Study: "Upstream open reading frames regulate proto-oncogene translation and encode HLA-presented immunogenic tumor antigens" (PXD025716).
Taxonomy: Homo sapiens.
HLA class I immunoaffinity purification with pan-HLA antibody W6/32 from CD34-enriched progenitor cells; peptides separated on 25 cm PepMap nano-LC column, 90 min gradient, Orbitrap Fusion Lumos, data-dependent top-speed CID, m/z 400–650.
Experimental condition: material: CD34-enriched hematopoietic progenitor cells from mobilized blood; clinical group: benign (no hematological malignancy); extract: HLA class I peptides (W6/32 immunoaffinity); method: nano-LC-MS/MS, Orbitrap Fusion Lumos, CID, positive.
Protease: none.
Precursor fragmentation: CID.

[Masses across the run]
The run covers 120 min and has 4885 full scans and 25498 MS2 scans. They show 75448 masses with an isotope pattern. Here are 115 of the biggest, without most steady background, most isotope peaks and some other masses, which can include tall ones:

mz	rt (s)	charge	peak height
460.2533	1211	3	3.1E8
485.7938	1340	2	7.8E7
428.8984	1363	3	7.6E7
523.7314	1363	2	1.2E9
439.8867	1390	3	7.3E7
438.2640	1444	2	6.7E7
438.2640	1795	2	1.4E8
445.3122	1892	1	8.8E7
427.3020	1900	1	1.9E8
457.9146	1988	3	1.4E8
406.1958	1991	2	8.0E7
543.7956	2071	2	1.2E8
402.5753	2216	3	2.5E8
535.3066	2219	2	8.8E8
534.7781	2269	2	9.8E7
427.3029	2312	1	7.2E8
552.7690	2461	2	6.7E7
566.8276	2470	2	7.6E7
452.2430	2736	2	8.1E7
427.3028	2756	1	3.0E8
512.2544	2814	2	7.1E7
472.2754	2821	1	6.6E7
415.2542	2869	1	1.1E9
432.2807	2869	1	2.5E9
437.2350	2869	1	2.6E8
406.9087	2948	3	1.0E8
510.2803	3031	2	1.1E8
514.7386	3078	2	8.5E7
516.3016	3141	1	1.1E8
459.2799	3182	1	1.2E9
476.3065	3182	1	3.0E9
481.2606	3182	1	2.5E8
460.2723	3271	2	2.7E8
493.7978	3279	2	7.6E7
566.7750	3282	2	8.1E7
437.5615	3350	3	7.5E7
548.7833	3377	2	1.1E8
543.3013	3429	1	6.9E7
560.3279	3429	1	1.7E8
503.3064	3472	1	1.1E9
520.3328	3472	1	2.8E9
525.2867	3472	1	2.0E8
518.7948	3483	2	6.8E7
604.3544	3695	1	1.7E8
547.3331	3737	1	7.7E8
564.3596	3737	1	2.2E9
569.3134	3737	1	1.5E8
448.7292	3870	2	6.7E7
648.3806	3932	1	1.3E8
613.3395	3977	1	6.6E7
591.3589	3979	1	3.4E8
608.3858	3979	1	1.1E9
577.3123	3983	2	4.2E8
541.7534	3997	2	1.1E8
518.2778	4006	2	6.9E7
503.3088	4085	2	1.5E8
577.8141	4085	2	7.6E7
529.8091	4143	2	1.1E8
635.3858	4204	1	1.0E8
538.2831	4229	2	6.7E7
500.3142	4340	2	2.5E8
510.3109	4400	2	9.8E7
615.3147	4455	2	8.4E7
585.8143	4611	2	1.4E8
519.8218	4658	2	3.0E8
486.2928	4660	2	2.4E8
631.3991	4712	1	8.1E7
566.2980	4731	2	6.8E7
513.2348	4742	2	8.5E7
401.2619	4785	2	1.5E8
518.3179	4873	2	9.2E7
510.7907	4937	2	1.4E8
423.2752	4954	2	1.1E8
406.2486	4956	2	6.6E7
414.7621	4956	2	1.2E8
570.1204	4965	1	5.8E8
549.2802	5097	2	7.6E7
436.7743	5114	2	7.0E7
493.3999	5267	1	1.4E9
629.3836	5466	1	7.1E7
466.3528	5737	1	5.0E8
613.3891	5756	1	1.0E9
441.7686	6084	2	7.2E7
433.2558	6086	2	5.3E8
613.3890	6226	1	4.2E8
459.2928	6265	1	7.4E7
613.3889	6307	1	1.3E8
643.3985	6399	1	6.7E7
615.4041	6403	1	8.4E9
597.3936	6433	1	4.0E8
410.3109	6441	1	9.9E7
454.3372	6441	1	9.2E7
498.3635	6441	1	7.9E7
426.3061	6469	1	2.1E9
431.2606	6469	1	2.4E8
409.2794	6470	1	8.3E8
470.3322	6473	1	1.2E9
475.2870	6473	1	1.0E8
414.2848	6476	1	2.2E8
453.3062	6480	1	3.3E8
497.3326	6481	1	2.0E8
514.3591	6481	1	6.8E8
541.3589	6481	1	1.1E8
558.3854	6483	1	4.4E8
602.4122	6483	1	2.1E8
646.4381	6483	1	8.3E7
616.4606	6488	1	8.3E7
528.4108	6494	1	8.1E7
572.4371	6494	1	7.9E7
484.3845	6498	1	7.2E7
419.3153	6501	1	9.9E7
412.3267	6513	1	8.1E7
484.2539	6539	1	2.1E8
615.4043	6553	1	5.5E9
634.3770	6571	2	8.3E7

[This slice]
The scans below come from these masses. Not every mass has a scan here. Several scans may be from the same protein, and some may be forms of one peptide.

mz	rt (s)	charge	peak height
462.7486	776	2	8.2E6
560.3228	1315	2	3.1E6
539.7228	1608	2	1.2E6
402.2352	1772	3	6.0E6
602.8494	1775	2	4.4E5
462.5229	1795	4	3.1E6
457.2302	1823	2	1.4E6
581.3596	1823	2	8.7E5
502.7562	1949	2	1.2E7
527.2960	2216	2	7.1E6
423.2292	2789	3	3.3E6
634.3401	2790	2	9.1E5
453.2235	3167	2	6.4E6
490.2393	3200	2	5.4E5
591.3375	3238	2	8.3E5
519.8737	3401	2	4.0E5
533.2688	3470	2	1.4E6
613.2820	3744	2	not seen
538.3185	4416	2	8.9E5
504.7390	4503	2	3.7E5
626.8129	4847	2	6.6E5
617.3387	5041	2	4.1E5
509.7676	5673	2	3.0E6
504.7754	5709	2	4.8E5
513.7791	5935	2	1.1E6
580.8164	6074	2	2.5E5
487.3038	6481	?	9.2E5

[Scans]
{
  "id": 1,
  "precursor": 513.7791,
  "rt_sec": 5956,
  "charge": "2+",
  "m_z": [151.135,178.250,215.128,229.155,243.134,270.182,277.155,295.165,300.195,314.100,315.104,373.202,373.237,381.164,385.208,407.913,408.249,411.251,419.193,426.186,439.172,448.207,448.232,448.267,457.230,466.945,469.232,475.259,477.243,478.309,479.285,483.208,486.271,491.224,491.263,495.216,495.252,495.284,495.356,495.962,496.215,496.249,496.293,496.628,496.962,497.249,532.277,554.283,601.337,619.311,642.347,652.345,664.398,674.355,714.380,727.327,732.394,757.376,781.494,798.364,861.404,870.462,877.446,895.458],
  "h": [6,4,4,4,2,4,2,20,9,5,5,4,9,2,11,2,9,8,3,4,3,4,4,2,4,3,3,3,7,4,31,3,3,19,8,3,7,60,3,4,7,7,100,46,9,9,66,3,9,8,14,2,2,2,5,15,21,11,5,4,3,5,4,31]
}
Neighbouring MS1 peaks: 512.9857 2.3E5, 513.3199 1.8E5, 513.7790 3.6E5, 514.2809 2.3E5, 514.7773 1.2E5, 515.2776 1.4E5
Fragment annotation:
m/z 295.17: y2 +YL
m/z 408.25: y3 +L
m/z 495.28: y4 +S
m/z 642.35: y5 +F
m/z 757.38: y6 +D
m/z 870.46: y7 +I
m/z 270.18: b3 +GVI
m/z 385.21: b4 +D
m/z 532.28: b5 +F
m/z 619.31: b6 +S
m/z 732.39: b7 +L
m/z 895.46: b8 +Y
m/z 277.16: y2-H2O
m/z 714.38: b7-H2O
m/z 877.45: b8-H2O
m/z 475.26: internal VIDF
Best hit: GVIDFSLYL
Match confidence: 99%
Other contenders: none found
Protein: RUN and FYVE domain-containing protein 1 (RUFY1, Q96T51)

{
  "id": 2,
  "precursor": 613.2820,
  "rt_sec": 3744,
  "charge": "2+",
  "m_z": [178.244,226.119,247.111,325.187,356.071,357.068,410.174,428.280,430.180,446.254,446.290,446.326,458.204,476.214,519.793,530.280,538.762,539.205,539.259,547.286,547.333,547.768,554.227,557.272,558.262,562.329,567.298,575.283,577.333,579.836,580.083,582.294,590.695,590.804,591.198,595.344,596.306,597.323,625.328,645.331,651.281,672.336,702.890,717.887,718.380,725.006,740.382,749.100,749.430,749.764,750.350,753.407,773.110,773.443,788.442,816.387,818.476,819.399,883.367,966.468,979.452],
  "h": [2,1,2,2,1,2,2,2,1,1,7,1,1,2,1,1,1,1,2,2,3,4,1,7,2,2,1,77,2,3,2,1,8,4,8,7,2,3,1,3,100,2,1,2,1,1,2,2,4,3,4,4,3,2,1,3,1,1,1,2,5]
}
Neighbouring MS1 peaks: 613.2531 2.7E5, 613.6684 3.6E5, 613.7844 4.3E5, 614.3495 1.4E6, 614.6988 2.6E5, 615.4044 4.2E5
Fragment annotation:
m/z 247.11: y2 +PM
m/z 410.17: y3 +Y
m/z 554.23: y5 +GS
m/z 651.28: y6 +P
m/z 750.35: y7 +V
m/z 476.21: b4
m/z 575.28: b5 +V
m/z 672.34: b6 +P
m/z 816.39: b8 +GS
m/z 979.45: b9 +Y
m/z 458.20: b4-H2O
m/z 557.27: b5-H2O
m/z 547.29: a5
m/z 226.12: internal PQ
m/z 325.19: internal PQV
Best hit: SYPQVPGSYPM
Match confidence: 99%
Other contenders: none found
Protein: RNA-binding protein EWS (EWSR1, Q01844)

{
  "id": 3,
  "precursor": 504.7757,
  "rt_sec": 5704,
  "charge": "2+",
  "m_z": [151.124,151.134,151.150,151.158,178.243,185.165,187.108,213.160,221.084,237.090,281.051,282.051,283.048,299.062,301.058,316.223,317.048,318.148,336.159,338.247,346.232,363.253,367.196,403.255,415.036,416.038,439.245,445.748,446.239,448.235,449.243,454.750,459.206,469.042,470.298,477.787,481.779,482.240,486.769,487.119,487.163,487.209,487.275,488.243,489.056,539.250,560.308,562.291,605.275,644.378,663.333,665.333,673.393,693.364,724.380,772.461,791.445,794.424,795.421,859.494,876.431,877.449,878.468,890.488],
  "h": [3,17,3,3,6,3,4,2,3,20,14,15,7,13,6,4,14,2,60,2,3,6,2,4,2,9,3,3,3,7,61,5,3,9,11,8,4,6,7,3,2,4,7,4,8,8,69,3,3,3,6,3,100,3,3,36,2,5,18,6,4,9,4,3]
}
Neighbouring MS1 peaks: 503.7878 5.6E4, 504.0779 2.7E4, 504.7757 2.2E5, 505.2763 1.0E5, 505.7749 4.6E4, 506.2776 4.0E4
Fragment annotation:
m/z 237.09: y2 +SM
m/z 336.16: y3 +V
m/z 449.24: y4 +I
m/z 560.31: b5
m/z 673.39: b6 +I
m/z 772.46: b7 +V
m/z 859.49: b8 +S
m/z 318.15: y3-H2O
m/z 185.17: internal IV-CO
m/z 187.11: internal VS
m/z 213.16: internal IV
Best hit: FLDALIVSM
Match confidence: 98%
Other contenders: none found
Protein: X-ray repair cross-complementing protein 5 (XRCC5, P13010)

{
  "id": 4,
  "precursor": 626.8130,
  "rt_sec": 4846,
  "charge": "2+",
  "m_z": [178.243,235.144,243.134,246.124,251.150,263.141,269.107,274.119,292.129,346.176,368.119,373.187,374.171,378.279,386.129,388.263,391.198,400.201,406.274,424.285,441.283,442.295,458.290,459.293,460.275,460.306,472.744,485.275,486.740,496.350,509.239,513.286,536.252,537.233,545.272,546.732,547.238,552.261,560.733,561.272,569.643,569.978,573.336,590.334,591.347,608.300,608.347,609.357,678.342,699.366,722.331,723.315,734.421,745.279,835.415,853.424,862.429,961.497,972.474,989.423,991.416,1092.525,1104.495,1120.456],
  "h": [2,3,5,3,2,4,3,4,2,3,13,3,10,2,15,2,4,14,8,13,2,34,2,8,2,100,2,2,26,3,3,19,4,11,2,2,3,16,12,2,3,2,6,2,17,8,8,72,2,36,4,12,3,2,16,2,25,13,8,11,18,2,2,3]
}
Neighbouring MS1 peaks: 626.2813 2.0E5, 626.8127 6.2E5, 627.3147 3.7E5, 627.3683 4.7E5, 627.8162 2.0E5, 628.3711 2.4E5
Fragment annotation:
m/z 263.14: y2 +ML
m/z 400.20: y3 +H
m/z 513.29: y4 +L
m/z 699.37: y5 +W
m/z 862.43: y6 +Y
m/z 961.50: y7 +V
m/z 292.13: b2 +QY
m/z 391.20: b3 +V
m/z 853.42: b6 +YWL
m/z 274.12: b2-H2O
m/z 373.19: b3-H2O
m/z 374.17: b3-NH3
m/z 536.25: b4-H2O
m/z 537.23: b4-NH3
m/z 722.33: b5-H2O
m/z 723.32: b5-NH3
m/z 835.42: b6-H2O
m/z 972.47: b7-H2O
m/z 486.74: b7-H2O 2+
m/z 1104.50: b8-NH3
m/z 552.26: b8-H2O 2+
Best hit: QYVYWLHML
Match confidence: 99%
Other contenders: none found
Protein: Protein lifeguard 3 (TMBIM1, Q969X1)

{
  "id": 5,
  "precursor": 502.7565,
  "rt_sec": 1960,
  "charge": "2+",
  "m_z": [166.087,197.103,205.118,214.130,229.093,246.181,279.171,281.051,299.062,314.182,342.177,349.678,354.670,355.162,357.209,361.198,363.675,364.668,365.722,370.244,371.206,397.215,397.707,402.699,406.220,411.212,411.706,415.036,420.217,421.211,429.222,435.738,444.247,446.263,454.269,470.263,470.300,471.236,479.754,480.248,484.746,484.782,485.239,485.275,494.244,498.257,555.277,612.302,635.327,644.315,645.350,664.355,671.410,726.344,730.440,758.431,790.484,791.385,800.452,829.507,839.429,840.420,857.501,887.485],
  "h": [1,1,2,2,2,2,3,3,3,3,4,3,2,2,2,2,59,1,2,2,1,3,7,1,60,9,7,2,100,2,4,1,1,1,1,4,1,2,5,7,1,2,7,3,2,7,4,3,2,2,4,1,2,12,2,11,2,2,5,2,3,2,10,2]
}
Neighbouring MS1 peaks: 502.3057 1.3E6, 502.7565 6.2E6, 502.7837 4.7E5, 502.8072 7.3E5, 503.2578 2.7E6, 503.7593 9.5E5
Fragment annotation:
m/z 166.09: y1 +F
m/z 279.17: y2 +L
m/z 644.32: y6
m/z 791.39: y7 +F
m/z 214.13: b2 +GR
m/z 361.20: b3 +F
m/z 498.26: b4 +H
m/z 555.28: b5 +G
m/z 612.30: b6 +G
m/z 726.34: b7 +N
m/z 363.68: b7 2+
m/z 839.43: b8 +L
m/z 420.22: b8 2+
m/z 197.10: b2-NH3
m/z 480.25: b4-H2O
m/z 354.67: b7-H2O 2+
m/z 355.16: b7-NH3 2+
m/z 411.21: b8-H2O 2+
m/z 411.71: b8-NH3 2+
m/z 470.26: a4
m/z 494.24: precursor-NH3 2+
m/z 229.09: internal GGN
m/z 342.18: internal GGNL
Best hit: GRFHGGNLF
Match confidence: 99%
Other contenders: none found
Protein: FAD-linked sulfhydryl oxidase ALR (GFER, P55789)

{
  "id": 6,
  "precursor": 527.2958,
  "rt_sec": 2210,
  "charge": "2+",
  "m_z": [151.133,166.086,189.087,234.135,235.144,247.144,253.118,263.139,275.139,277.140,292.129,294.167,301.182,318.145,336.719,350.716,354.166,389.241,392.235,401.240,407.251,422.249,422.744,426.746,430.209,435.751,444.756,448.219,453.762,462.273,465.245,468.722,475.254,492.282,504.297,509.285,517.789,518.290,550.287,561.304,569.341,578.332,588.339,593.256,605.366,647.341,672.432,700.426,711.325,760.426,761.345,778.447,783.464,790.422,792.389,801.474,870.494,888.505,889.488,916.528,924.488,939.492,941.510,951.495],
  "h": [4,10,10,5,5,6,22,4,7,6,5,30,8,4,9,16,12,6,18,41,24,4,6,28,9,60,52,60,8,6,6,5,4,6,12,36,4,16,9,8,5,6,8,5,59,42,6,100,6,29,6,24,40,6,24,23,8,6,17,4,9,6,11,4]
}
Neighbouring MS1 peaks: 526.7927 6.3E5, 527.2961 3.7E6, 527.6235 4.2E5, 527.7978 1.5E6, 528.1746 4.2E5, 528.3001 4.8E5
Fragment annotation:
m/z 166.09: y1 +F
m/z 253.12: y2 +S
m/z 354.17: y3 +T
m/z 550.29: y5 +PV
m/z 647.34: y6 +P
m/z 760.43: y7 +L
m/z 916.53: y8 +R
m/z 294.17: b2 +HR
m/z 407.25: b3 +L
m/z 301.18: b5 2+ +PP
m/z 700.43: b6 +V
m/z 350.72: b6 2+
m/z 801.47: b7 +T
m/z 401.24: b7 2+
m/z 888.51: b8 +S
m/z 444.76: b8 2+
m/z 277.14: b2-NH3
m/z 389.24: b3-H2O
m/z 783.46: b7-H2O
m/z 392.24: b7-H2O 2+
m/z 870.49: b8-H2O
m/z 435.75: b8-H2O 2+
m/z 672.43: a6
m/z 518.29: precursor-H2O 2+
m/z 189.09: internal TS
Best hit: HRLPPVTSF
Match confidence: 99%
Other contenders: none found
Protein: Zinc finger protein 281 (ZNF281, Q9Y2X9)

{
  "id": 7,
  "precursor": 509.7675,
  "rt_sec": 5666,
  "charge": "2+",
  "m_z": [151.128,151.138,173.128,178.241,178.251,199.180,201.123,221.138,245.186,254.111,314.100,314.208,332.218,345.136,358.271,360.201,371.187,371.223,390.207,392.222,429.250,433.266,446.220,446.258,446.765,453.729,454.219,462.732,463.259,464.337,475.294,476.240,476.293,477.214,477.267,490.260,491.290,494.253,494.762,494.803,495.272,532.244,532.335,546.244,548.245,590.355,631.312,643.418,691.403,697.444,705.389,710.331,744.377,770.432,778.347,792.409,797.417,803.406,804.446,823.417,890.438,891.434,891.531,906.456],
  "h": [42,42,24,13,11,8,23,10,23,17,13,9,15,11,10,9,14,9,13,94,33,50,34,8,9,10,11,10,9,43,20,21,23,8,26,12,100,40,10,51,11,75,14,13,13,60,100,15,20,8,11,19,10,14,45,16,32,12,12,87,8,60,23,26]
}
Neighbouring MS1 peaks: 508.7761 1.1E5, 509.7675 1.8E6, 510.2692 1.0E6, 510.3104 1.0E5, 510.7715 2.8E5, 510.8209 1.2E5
Fragment annotation:
m/z 477.27: y4
m/z 590.36: y5 +L
m/z 705.39: y6 +D
Best hit: PLCDLTPIF
Match confidence: 65%
Other contenders: VTLEVIDTE (prob. 5%)
Another sequence also explains some of the peaks.
Protein: Nuclear pore complex protein Nup50 (NUP50, Q9UKX7), if the peptide is right

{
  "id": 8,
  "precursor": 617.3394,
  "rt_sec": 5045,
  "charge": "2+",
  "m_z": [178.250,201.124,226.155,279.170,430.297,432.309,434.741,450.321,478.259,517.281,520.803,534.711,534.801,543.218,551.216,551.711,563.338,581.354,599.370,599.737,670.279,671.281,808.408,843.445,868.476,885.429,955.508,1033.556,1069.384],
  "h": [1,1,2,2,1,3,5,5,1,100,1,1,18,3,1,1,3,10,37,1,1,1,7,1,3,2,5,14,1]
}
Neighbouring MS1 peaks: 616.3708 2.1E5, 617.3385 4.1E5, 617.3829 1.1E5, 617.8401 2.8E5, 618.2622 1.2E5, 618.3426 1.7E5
Fragment annotation:
m/z 279.17: y2 +LF
m/z 808.41: y7
m/z 1033.56: y9 +PK
m/z 517.28: y9 2+
m/z 201.12: b2 +SL
m/z 955.51: b9
m/z 478.26: b9 2+
m/z 534.80: b10 2+ +L
m/z 226.16: internal PK
Best hit: SLPKPPFGMLF
Match confidence: 90%
Other contenders: none found
Protein: Zinc finger protein 281 (ZNF281, Q9Y2X9)

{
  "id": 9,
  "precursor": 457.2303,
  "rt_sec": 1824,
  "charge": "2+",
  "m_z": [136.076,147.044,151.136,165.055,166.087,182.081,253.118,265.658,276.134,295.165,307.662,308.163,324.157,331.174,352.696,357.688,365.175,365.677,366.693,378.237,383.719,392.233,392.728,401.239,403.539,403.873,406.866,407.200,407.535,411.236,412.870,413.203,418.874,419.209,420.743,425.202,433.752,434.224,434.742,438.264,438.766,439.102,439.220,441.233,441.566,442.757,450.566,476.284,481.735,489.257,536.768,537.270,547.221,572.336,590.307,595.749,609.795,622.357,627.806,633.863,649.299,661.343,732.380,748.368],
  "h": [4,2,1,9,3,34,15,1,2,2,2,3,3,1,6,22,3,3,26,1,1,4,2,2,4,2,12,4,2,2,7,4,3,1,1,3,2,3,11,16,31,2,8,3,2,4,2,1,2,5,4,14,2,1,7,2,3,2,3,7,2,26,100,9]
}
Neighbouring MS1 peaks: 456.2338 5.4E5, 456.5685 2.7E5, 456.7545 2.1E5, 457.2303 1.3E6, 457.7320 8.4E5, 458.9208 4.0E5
Fragment annotation:
m/z 182.08: y1 +Y
m/z 253.12: y2 +A
m/z 324.16: y3 +A
m/z 425.20: y4 +T
m/z 489.26: b5
m/z 590.31: b6 +T
m/z 661.34: b7 +A
m/z 331.17: b7 2+
m/z 732.38: b8 +A
m/z 366.69: b8 2+
m/z 357.69: b8-H2O 2+
m/z 276.13: internal AGF
m/z 136.08: Imm-Y
Best hit: GRAGFTAAY
Match confidence: 99%
Other contenders: none found
Protein: Cation-independent mannose-6-phosphate receptor (IGF2R, P11717)

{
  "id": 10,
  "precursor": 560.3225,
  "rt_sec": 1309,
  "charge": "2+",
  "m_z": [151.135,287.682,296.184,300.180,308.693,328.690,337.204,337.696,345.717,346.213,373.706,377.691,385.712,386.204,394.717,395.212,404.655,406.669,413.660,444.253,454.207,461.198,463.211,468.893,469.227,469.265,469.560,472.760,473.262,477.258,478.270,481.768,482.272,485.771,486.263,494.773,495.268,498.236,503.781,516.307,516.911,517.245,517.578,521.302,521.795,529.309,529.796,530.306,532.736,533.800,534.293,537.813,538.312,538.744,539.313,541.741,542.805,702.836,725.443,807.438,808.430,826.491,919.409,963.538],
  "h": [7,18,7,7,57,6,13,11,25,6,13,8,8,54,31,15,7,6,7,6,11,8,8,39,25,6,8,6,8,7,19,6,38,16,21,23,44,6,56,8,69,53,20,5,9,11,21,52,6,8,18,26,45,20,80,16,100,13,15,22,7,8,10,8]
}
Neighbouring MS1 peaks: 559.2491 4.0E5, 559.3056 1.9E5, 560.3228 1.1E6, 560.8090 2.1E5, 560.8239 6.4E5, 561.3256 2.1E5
Fragment annotation:
m/z 807.44: y7
m/z 963.54: y8 +R
m/z 482.27: y8 2+
m/z 308.69: b4 2+
m/z 337.20: b5 2+ +G
m/z 394.72: b6 2+ +D
m/z 444.25: b7 2+ +V
m/z 494.77: b8 2+ +T
m/z 473.26: y8-H2O 2+
m/z 296.18: b2-NH3
m/z 300.18: b4-NH3 2+
m/z 328.69: b5-NH3 2+
m/z 385.71: b6-H2O 2+
m/z 386.20: b6-NH3 2+
m/z 485.77: b8-H2O 2+
Best hit: RRFRGDVTL
Match confidence: 99%
Other contenders: none found
Protein: E3 ubiquitin-protein ligase TRIM11 (TRIM11, Q96F44)

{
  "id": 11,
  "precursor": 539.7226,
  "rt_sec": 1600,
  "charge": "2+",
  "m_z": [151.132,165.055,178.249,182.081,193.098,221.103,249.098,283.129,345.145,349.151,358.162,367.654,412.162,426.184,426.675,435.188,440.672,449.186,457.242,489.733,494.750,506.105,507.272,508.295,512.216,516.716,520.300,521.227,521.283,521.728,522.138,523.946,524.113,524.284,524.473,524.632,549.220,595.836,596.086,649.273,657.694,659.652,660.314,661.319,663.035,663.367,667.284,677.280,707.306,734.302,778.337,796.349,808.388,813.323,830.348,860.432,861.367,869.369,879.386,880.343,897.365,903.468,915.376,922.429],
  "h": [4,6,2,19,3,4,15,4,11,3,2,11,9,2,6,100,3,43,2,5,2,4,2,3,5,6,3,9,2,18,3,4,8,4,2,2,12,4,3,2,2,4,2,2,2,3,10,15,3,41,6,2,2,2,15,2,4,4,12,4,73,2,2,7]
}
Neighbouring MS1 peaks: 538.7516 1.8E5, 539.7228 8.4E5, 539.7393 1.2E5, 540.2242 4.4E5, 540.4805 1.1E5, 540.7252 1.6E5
Fragment annotation:
m/z 182.08: y1 +Y
m/z 345.15: y2 +Y
m/z 667.28: y5 +HQG
m/z 830.35: y6 +Y
m/z 249.10: b2 +[Gln->pyro-Glu]-QH
m/z 412.16: b3 +Y
m/z 549.22: b4 +H
m/z 677.28: b5 +Q
m/z 734.30: b6 +G
m/z 367.65: b6 2+
m/z 897.37: b7 +Y
m/z 449.19: b7 2+
m/z 512.22: y4-H2O
m/z 813.32: y6-NH3
m/z 880.34: b7-NH3
m/z 440.67: b7-NH3 2+
m/z 221.10: a2
m/z 521.23: a4
m/z 869.37: a7
m/z 349.15: internal QGY
Best hit: [Gln->pyro-Glu]-QHYHQGYY
Match confidence: 99%
Other contenders: none found
Protein: Heterogeneous nuclear ribonucleoprotein U (HNRNPU, Q00839)

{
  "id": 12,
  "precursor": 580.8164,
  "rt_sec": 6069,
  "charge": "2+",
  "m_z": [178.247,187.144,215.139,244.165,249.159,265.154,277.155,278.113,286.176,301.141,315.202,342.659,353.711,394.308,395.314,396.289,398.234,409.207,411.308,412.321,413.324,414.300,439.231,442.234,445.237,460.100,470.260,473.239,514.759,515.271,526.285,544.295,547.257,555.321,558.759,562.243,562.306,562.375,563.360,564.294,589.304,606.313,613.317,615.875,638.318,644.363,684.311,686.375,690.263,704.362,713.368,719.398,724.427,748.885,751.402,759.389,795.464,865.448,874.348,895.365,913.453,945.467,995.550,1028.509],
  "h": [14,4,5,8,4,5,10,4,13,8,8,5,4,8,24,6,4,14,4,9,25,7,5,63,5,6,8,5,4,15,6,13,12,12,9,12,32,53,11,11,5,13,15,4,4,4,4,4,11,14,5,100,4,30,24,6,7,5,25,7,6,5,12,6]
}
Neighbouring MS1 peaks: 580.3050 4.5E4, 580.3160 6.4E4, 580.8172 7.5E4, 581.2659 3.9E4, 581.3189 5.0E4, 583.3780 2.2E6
Fragment annotation:
m/z 442.23: y3 +YIF
m/z 555.32: y4 +I
m/z 277.16: b2 +IY
m/z 606.31: b5 +TDI
m/z 719.40: b6 +I
m/z 995.55: b8 +YI
m/z 249.16: a2
Best hit: IYTDIIYIF
Match confidence: 95%
Other contenders: none found
Protein: Protein lifeguard 3 (TMBIM1, Q969X1)

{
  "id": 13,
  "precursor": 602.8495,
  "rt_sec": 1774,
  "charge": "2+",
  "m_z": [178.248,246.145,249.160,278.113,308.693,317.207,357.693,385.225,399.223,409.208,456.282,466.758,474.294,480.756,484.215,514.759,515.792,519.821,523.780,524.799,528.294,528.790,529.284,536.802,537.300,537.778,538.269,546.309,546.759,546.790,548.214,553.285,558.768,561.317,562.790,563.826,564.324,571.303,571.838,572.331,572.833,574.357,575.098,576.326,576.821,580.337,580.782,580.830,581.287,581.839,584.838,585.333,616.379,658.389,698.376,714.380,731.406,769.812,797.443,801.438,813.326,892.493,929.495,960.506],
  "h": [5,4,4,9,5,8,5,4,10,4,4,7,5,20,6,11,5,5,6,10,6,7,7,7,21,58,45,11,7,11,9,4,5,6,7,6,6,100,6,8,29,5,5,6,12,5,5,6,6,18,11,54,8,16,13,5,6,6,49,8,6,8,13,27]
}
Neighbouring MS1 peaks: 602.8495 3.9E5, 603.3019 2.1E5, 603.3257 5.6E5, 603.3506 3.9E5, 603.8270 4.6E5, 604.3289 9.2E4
Fragment annotation:
m/z 474.29: y4
m/z 892.49: y7 +FRD
m/z 524.80: y8 2+ +R
m/z 616.38: b4
m/z 308.69: b4 2+
m/z 731.41: b5 +D
m/z 537.30: b8 2+ +QLT
m/z 456.28: y4-H2O
m/z 571.30: y5-H2O
m/z 515.79: y8-H2O 2+
m/z 714.38: b5-NH3
m/z 357.69: b5-NH3 2+
m/z 528.29: b8-H2O 2+
m/z 528.79: b8-NH3 2+
Best hit: RRFRDQLTL
Match confidence: 95%
Other contenders: none found
Protein: Zinc finger protein 467 (ZNF467, Q7Z7K2)
Likely co-fragmented peptide: IYQRHVYNL (2+, m/z 603.33): y2 246.15, y3 409.21, b4 561.32, b5 698.38, b6 797.44, y6 801.44, y7 929.50, b7 960.51

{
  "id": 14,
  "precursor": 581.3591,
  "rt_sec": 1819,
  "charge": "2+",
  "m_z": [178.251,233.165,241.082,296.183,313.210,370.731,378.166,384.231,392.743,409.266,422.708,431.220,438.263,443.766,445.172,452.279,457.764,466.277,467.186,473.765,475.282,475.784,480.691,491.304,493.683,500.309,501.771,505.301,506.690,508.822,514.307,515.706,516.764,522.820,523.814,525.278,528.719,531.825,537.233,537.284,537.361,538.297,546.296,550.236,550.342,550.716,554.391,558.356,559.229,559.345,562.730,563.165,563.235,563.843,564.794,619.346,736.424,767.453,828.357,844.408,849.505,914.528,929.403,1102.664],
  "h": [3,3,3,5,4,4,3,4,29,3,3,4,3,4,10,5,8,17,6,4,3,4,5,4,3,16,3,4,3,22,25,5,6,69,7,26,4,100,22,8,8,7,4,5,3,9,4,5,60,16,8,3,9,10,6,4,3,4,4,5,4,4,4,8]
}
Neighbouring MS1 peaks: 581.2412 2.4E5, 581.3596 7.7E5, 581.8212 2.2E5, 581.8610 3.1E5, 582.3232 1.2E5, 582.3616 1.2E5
Fragment annotation:
m/z 736.42: y6
m/z 849.51: y7 +I
m/z 313.21: b2 +RR
m/z 554.39: b4 +IK
m/z 392.74: b6 2+ +TE
m/z 466.28: b7 2+ +F
m/z 522.82: b8 2+ +L
m/z 296.18: b2-NH3
m/z 409.27: b3-NH3
m/z 537.36: b4-NH3
m/z 767.45: b6-NH3
m/z 384.23: b6-NH3 2+
m/z 914.53: b7-NH3
m/z 457.76: b7-NH3 2+
m/z 514.31: b8-NH3 2+
m/z 378.17: internal TEF
Best hit: RRIKTEFLV
Match confidence: 99%
Other contenders: none found
Protein: Fidgetin-like protein 1 (FIGNL1, Q6PIW4) (or a close relative)

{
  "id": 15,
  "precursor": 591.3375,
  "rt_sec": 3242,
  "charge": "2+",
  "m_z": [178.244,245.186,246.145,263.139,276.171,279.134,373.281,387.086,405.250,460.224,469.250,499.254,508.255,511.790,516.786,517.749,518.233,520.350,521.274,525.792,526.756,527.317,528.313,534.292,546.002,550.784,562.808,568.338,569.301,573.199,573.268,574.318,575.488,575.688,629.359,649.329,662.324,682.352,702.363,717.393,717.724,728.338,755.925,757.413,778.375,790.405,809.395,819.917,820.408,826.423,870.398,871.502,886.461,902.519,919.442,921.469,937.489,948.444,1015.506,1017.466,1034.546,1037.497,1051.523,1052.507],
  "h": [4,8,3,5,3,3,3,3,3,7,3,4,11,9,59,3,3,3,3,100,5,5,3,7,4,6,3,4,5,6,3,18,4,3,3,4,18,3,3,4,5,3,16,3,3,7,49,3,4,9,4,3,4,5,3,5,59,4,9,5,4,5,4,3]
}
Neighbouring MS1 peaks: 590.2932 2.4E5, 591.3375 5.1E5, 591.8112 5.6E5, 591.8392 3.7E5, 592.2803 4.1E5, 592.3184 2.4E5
Fragment annotation:
m/z 245.19: y2 +LL
m/z 373.28: y3 +K
m/z 520.35: y4 +F
m/z 662.32: b5
m/z 809.40: b6 +F
m/z 937.49: b7 +K
m/z 469.25: b7 2+
m/z 525.79: b8 2+ +L
m/z 516.79: b8-H2O 2+
m/z 276.17: internal FK
Best hit: YRENVFKLL
Match confidence: 99%
Other contenders: none found
Protein: Acidic leucine-rich nuclear phosphoprotein 32 family member A (ANP32A, P39687)
Likely co-fragmented peptide: KYLEQQFNL (2+, m/z 591.81): y2 246.15, b3 405.25, y4 521.27, b4 534.29, y5 649.33, y6 778.38, b6 790.41, b8 1051.52

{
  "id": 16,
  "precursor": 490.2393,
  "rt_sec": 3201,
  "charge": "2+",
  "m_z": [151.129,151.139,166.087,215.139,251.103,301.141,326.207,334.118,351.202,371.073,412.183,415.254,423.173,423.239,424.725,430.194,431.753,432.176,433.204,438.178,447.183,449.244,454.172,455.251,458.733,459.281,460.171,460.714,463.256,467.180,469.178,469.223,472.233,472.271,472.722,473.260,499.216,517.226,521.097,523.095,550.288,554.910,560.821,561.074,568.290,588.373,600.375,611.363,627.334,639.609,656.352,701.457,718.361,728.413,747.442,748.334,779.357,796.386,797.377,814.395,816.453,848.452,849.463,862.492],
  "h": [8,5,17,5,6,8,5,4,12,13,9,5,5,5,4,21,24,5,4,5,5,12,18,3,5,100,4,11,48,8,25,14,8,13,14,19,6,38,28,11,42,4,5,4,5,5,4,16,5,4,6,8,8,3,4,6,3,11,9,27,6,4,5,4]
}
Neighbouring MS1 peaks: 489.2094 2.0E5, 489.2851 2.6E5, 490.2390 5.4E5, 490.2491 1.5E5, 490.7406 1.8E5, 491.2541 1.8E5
Fragment annotation:
m/z 166.09: y1 +F
m/z 463.26: y4 +PSL
m/z 550.29: y5 +S
m/z 430.19: b4
m/z 517.23: b5 +S
m/z 814.40: b8 +PSL
m/z 412.18: b4-H2O
m/z 499.22: b5-H2O
m/z 796.39: b8-H2O
Best hit: AETQSPSLF
Match confidence: 90%
Other contenders: none found
Protein: Nuclear pore complex protein Nup50 (NUP50, Q9UKX7)

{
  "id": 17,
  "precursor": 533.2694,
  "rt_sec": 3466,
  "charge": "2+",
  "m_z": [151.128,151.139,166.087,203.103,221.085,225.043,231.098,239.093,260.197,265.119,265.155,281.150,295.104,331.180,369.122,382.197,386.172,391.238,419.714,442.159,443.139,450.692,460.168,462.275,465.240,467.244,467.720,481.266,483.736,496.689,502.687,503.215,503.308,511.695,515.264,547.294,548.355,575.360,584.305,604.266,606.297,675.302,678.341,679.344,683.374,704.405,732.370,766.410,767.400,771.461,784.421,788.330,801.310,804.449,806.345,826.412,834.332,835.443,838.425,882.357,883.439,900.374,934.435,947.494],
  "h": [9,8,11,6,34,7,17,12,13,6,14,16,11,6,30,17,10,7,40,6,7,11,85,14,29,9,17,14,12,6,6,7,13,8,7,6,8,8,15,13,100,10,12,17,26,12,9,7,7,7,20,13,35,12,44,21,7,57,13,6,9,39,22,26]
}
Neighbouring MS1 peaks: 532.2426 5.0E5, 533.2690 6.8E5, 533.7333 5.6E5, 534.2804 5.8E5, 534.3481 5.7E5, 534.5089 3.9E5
Fragment annotation:
m/z 260.20: y2 +KL
m/z 391.24: y3 +M
m/z 462.28: y4 +A
m/z 575.36: y5 +I
m/z 704.41: y6 +E
m/z 835.44: y7 +M
m/z 231.10: b2 +TE
m/z 604.27: b5 +MEI
m/z 675.30: b6 +A
m/z 806.35: b7 +M
m/z 934.44: b8 +K
m/z 467.72: b8 2+
m/z 788.33: b7-H2O
m/z 203.10: a2
m/z 331.18: internal AMK
m/z 503.22: internal EMEI
Best hit: TEMEIAMKL
Match confidence: 99%
Other contenders: none found
Protein: RUN and FYVE domain-containing protein 1 (RUFY1, Q96T51)

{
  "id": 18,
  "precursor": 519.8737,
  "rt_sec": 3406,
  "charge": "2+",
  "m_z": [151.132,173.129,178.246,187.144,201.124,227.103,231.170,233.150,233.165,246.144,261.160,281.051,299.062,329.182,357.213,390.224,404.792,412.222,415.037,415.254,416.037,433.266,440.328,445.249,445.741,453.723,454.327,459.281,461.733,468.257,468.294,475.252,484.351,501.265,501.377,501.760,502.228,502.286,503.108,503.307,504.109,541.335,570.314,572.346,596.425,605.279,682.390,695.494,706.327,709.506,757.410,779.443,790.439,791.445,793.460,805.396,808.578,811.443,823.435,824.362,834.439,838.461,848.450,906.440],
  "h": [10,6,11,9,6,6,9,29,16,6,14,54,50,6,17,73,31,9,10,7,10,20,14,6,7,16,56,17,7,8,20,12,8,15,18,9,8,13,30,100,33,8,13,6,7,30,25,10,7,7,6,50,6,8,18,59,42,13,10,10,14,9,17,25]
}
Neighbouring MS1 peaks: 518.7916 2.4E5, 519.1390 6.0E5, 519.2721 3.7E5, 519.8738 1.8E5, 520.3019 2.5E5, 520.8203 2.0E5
Fragment annotation:
m/z 231.17: y2 +VL
m/z 596.43: b5
m/z 709.51: b6 +L
m/z 808.58: b7 +V
m/z 404.79: b7 2+
m/z 454.33: b8 2+ +V
Best hit: KRLVVLVVL
Match confidence: 90%
Other contenders: none found
Protein: Endothelin-converting enzyme 1 (ECE1, P42892)
Likely co-fragmented peptide: KMMDVTVTI (2+, m/z 519.27): y2 233.15, y4 433.27, b5 605.28, b6 706.33, b7 805.40, b8 906.44

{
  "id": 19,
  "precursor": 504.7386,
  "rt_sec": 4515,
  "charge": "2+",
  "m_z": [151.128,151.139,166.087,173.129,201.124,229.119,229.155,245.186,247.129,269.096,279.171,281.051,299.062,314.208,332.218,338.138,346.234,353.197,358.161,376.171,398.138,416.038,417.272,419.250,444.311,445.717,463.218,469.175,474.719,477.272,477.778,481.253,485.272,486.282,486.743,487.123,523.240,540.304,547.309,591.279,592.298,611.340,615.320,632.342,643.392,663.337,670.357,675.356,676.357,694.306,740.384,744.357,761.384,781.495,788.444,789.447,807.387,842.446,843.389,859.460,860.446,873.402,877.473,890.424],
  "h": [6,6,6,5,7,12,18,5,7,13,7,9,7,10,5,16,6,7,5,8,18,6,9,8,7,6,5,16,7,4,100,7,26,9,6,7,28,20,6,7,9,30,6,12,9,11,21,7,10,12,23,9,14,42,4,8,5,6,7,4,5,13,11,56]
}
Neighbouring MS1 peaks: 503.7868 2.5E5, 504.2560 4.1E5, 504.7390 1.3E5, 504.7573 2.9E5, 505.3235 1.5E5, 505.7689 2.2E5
Fragment annotation:
m/z 166.09: y1 +F
m/z 269.10: y2 +C
m/z 398.14: y3 +E
m/z 469.18: y4 +A
m/z 540.30: b5
m/z 611.34: b6 +A
m/z 740.38: b7 +E
m/z 843.39: b8 +C
Best hit: TLPEVAECF
Match confidence: 99%
Other contenders: none found
Protein: Heterogeneous nuclear ribonucleoprotein U (HNRNPU, Q00839)
Likely co-fragmented peptide: SLLGNFEEV (2+, m/z 504.26): b2 201.12, y2 247.13, b3 314.21, y3 376.17, b5 485.27, y4 523.24, b6 632.34, y6 694.31, b7 761.38, y7 807.39, b8 890.42

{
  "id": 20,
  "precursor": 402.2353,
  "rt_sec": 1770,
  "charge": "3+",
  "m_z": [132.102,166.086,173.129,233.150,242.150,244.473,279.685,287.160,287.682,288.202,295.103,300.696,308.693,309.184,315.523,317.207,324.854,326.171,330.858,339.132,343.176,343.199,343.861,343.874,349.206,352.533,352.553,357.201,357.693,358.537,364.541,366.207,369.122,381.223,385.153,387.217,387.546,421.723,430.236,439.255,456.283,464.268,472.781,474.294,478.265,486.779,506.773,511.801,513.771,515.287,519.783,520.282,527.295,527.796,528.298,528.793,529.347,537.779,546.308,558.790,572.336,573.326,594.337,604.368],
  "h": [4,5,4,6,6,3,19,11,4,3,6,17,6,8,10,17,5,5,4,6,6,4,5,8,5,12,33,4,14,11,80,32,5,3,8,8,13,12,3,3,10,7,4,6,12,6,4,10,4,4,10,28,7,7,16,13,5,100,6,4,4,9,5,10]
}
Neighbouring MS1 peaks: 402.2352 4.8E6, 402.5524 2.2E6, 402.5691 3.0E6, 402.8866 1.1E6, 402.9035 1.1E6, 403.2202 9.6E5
Fragment annotation:
m/z 132.10: y1 +L
m/z 233.15: y2 +T
m/z 474.29: y4 +QL
m/z 308.69: b4 2+
m/z 366.21: b5 2+ +D
m/z 430.24: b6 2+ +Q
m/z 486.78: b7 2+ +L
m/z 456.28: y4-H2O
m/z 357.20: b5-H2O 2+
m/z 357.69: b5-NH3 2+
m/z 421.72: b6-NH3 2+
m/z 478.27: b7-NH3 2+
m/z 528.30: b8-H2O 2+
m/z 528.79: b8-NH3 2+
m/z 343.20: internal QLT
Best hit: RRFRDQLTL
Match confidence: 99%
Other contenders: none found
Protein: Zinc finger protein 467 (ZNF467, Q7Z7K2)

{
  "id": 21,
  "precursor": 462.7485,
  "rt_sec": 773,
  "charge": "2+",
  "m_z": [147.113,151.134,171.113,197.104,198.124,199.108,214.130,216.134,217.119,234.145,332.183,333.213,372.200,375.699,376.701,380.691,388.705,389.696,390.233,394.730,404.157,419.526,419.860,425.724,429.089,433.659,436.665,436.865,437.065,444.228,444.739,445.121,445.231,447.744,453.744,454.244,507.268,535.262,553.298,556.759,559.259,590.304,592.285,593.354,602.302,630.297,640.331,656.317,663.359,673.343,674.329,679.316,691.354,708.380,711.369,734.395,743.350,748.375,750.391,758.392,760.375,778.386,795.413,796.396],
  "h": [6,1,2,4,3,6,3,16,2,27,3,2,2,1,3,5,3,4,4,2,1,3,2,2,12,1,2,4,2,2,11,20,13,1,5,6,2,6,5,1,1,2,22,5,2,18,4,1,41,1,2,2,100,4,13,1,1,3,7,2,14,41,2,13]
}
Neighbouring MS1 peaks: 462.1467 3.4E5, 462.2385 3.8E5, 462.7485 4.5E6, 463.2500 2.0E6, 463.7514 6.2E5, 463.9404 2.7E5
Fragment annotation:
m/z 147.11: y1 +K
m/z 234.15: y2 +S
m/z 333.21: y3 +V
m/z 390.23: y4 +G
m/z 553.30: y5 +Y
m/z 640.33: y6 +S
m/z 711.37: y7 +A
m/z 214.13: b2 +GR
m/z 372.20: b4 +AS
m/z 535.26: b5 +Y
m/z 592.29: b6 +G
m/z 691.35: b7 +V
m/z 778.39: b8 +S
m/z 389.70: b8 2+
m/z 216.13: y2-H2O
m/z 217.12: y2-NH3
m/z 425.72: y8-NH3 2+
m/z 197.10: b2-NH3
m/z 673.34: b7-H2O
m/z 674.33: b7-NH3
m/z 760.38: b8-H2O
m/z 380.69: b8-H2O 2+
m/z 507.27: a5
m/z 663.36: a7
m/z 750.39: a8
m/z 453.74: precursor-H2O 2+
m/z 454.24: precursor-H2O 2+ iso1
Best hit: GRASYGVSK
Match confidence: 99%
Other contenders: none found
Protein: Heterogeneous nuclear ribonucleoprotein U (HNRNPU, Q00839)

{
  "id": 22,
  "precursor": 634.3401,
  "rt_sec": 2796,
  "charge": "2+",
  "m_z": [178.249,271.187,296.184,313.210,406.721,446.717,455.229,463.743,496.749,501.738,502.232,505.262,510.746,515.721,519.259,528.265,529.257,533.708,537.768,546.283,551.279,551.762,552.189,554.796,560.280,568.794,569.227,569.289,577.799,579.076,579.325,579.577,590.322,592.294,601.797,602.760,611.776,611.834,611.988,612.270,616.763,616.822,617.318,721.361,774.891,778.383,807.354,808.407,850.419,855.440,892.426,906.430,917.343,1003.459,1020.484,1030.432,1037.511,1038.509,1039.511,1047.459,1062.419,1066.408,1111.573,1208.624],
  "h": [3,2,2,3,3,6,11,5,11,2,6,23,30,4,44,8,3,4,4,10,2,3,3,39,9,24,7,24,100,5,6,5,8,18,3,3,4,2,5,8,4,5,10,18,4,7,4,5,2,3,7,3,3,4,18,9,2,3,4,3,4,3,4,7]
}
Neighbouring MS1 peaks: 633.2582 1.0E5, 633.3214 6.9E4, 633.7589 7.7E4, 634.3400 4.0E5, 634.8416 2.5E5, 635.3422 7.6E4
Fragment annotation:
m/z 808.41: y7
m/z 1111.57: y9 +RF
m/z 313.21: b2 +RR
m/z 455.23: b7 2+
m/z 1037.51: b8 +Q
m/z 519.26: b8 2+
m/z 568.79: b9 2+ +V
m/z 296.18: b2-NH3
m/z 590.32: b4-NH3
m/z 721.36: b5-NH3
m/z 778.38: b6-NH3
m/z 892.43: b7-NH3
m/z 446.72: b7-NH3 2+
m/z 1020.48: b8-NH3
m/z 510.75: b8-NH3 2+
m/z 560.28: b9-NH3 2+
m/z 1038.51: b8 iso1
m/z 1039.51: b8 iso2
Best hit: RRFFMGNQVL
Match confidence: 99%
Other contenders: none found
Protein: X-ray repair cross-complementing protein 5 (XRCC5, P13010)

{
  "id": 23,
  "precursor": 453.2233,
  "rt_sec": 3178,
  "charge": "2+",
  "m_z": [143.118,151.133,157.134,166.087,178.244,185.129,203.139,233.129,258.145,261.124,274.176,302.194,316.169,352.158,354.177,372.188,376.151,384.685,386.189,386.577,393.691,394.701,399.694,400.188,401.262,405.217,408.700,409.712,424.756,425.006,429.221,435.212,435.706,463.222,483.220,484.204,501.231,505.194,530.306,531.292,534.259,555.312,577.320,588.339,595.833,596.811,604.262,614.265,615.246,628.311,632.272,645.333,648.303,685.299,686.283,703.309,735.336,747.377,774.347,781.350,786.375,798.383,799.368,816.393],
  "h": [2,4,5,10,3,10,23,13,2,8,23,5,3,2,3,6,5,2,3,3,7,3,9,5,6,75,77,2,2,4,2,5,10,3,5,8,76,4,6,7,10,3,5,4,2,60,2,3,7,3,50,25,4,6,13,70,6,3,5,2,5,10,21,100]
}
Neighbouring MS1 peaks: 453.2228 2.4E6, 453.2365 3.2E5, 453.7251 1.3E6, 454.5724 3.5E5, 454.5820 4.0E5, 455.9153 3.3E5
Fragment annotation:
m/z 203.14: y2 +LA
m/z 274.18: y3 +A
m/z 405.22: y4 +M
m/z 747.38: y7 +DNL
m/z 501.23: b5
m/z 632.27: b6 +M
m/z 703.31: b7 +A
m/z 816.39: b8 +L
m/z 185.13: y2-H2O
m/z 483.22: b5-H2O
m/z 484.20: b5-NH3
m/z 614.27: b6-H2O
m/z 615.25: b6-NH3
m/z 685.30: b7-H2O
m/z 686.28: b7-NH3
m/z 798.38: b8-H2O
m/z 799.37: b8-NH3
m/z 316.17: internal LMA
Best hit: TGDNLMALA
Match confidence: 95%
Other contenders: none found
Protein: Translation initiation factor IF-2, mitochondrial (MTIF2, P46199)

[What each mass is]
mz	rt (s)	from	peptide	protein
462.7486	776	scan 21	GRASYGVSK	HNRNPU
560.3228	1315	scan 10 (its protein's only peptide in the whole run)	RRFRGDVTL	TRIM11 (rests on one peptide)
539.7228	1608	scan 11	[Gln->pyro-Glu]-QHYHQGYY	HNRNPU
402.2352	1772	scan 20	RRFRDQLTL	ZNF467
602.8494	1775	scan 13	RRFRDQLTL	ZNF467
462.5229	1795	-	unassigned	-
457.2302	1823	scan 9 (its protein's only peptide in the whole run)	GRAGFTAAY	IGF2R (rests on one peptide)
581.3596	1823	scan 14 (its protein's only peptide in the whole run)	RRIKTEFLV	FIGNL1 (or a close relative) (rests on one peptide)
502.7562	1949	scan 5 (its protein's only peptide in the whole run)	GRFHGGNLF	GFER (rests on one peptide)
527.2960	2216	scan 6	HRLPPVTSF	ZNF281
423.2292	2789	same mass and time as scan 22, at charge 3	RRFFMGNQVL	XRCC5
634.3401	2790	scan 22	RRFFMGNQVL	XRCC5
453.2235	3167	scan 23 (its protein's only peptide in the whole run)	TGDNLMALA	MTIF2 (rests on one peptide)
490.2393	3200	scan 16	AETQSPSLF	NUP50
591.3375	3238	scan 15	YRENVFKLL	ANP32A
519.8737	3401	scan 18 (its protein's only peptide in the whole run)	KRLVVLVVL	ECE1 (rests on one peptide)
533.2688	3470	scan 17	TEMEIAMKL	RUFY1
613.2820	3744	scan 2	SYPQVPGSYPM	EWSR1
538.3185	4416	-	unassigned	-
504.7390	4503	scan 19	TLPEVAECF	HNRNPU
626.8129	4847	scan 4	QYVYWLHML	TMBIM1
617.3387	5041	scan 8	SLPKPPFGMLF	ZNF281
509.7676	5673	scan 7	PLCDLTPIF (uncertain)	NUP50, if the peptide is right
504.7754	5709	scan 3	FLDALIVSM	XRCC5
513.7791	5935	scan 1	GVIDFSLYL	RUFY1
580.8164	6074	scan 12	IYTDIIYIF	TMBIM1
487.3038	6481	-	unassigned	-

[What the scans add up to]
- Scans 1 and 17: 2 peptides of RUN and FYVE domain-containing protein 1 (RUFY1, Q96T51). These scans cover residues 278-286 and 429-437 of its 708 residues.
- Scans 3 and 22: 2 peptides of X-ray repair cross-complementing protein 5 (XRCC5, P13010). These scans cover residues 107-115 and 353-362 of its 732 residues.
- Scans 4 and 12: 2 peptides of Protein lifeguard 3 (TMBIM1, Q969X1). These scans cover residues 244-252 and 292-300 of its 311 residues.
- Scans 6 and 8: 2 peptides of Zinc finger protein 281 (ZNF281, Q9Y2X9). These scans cover residues 55-63 and 731-741 of its 895 residues.
- Scans 11, 19 and 21: 3 peptides of Heterogeneous nuclear ribonucleoprotein U (HNRNPU, Q00839). These scans cover residues 323-331, 641-649 and 818-825 of its 825 residues.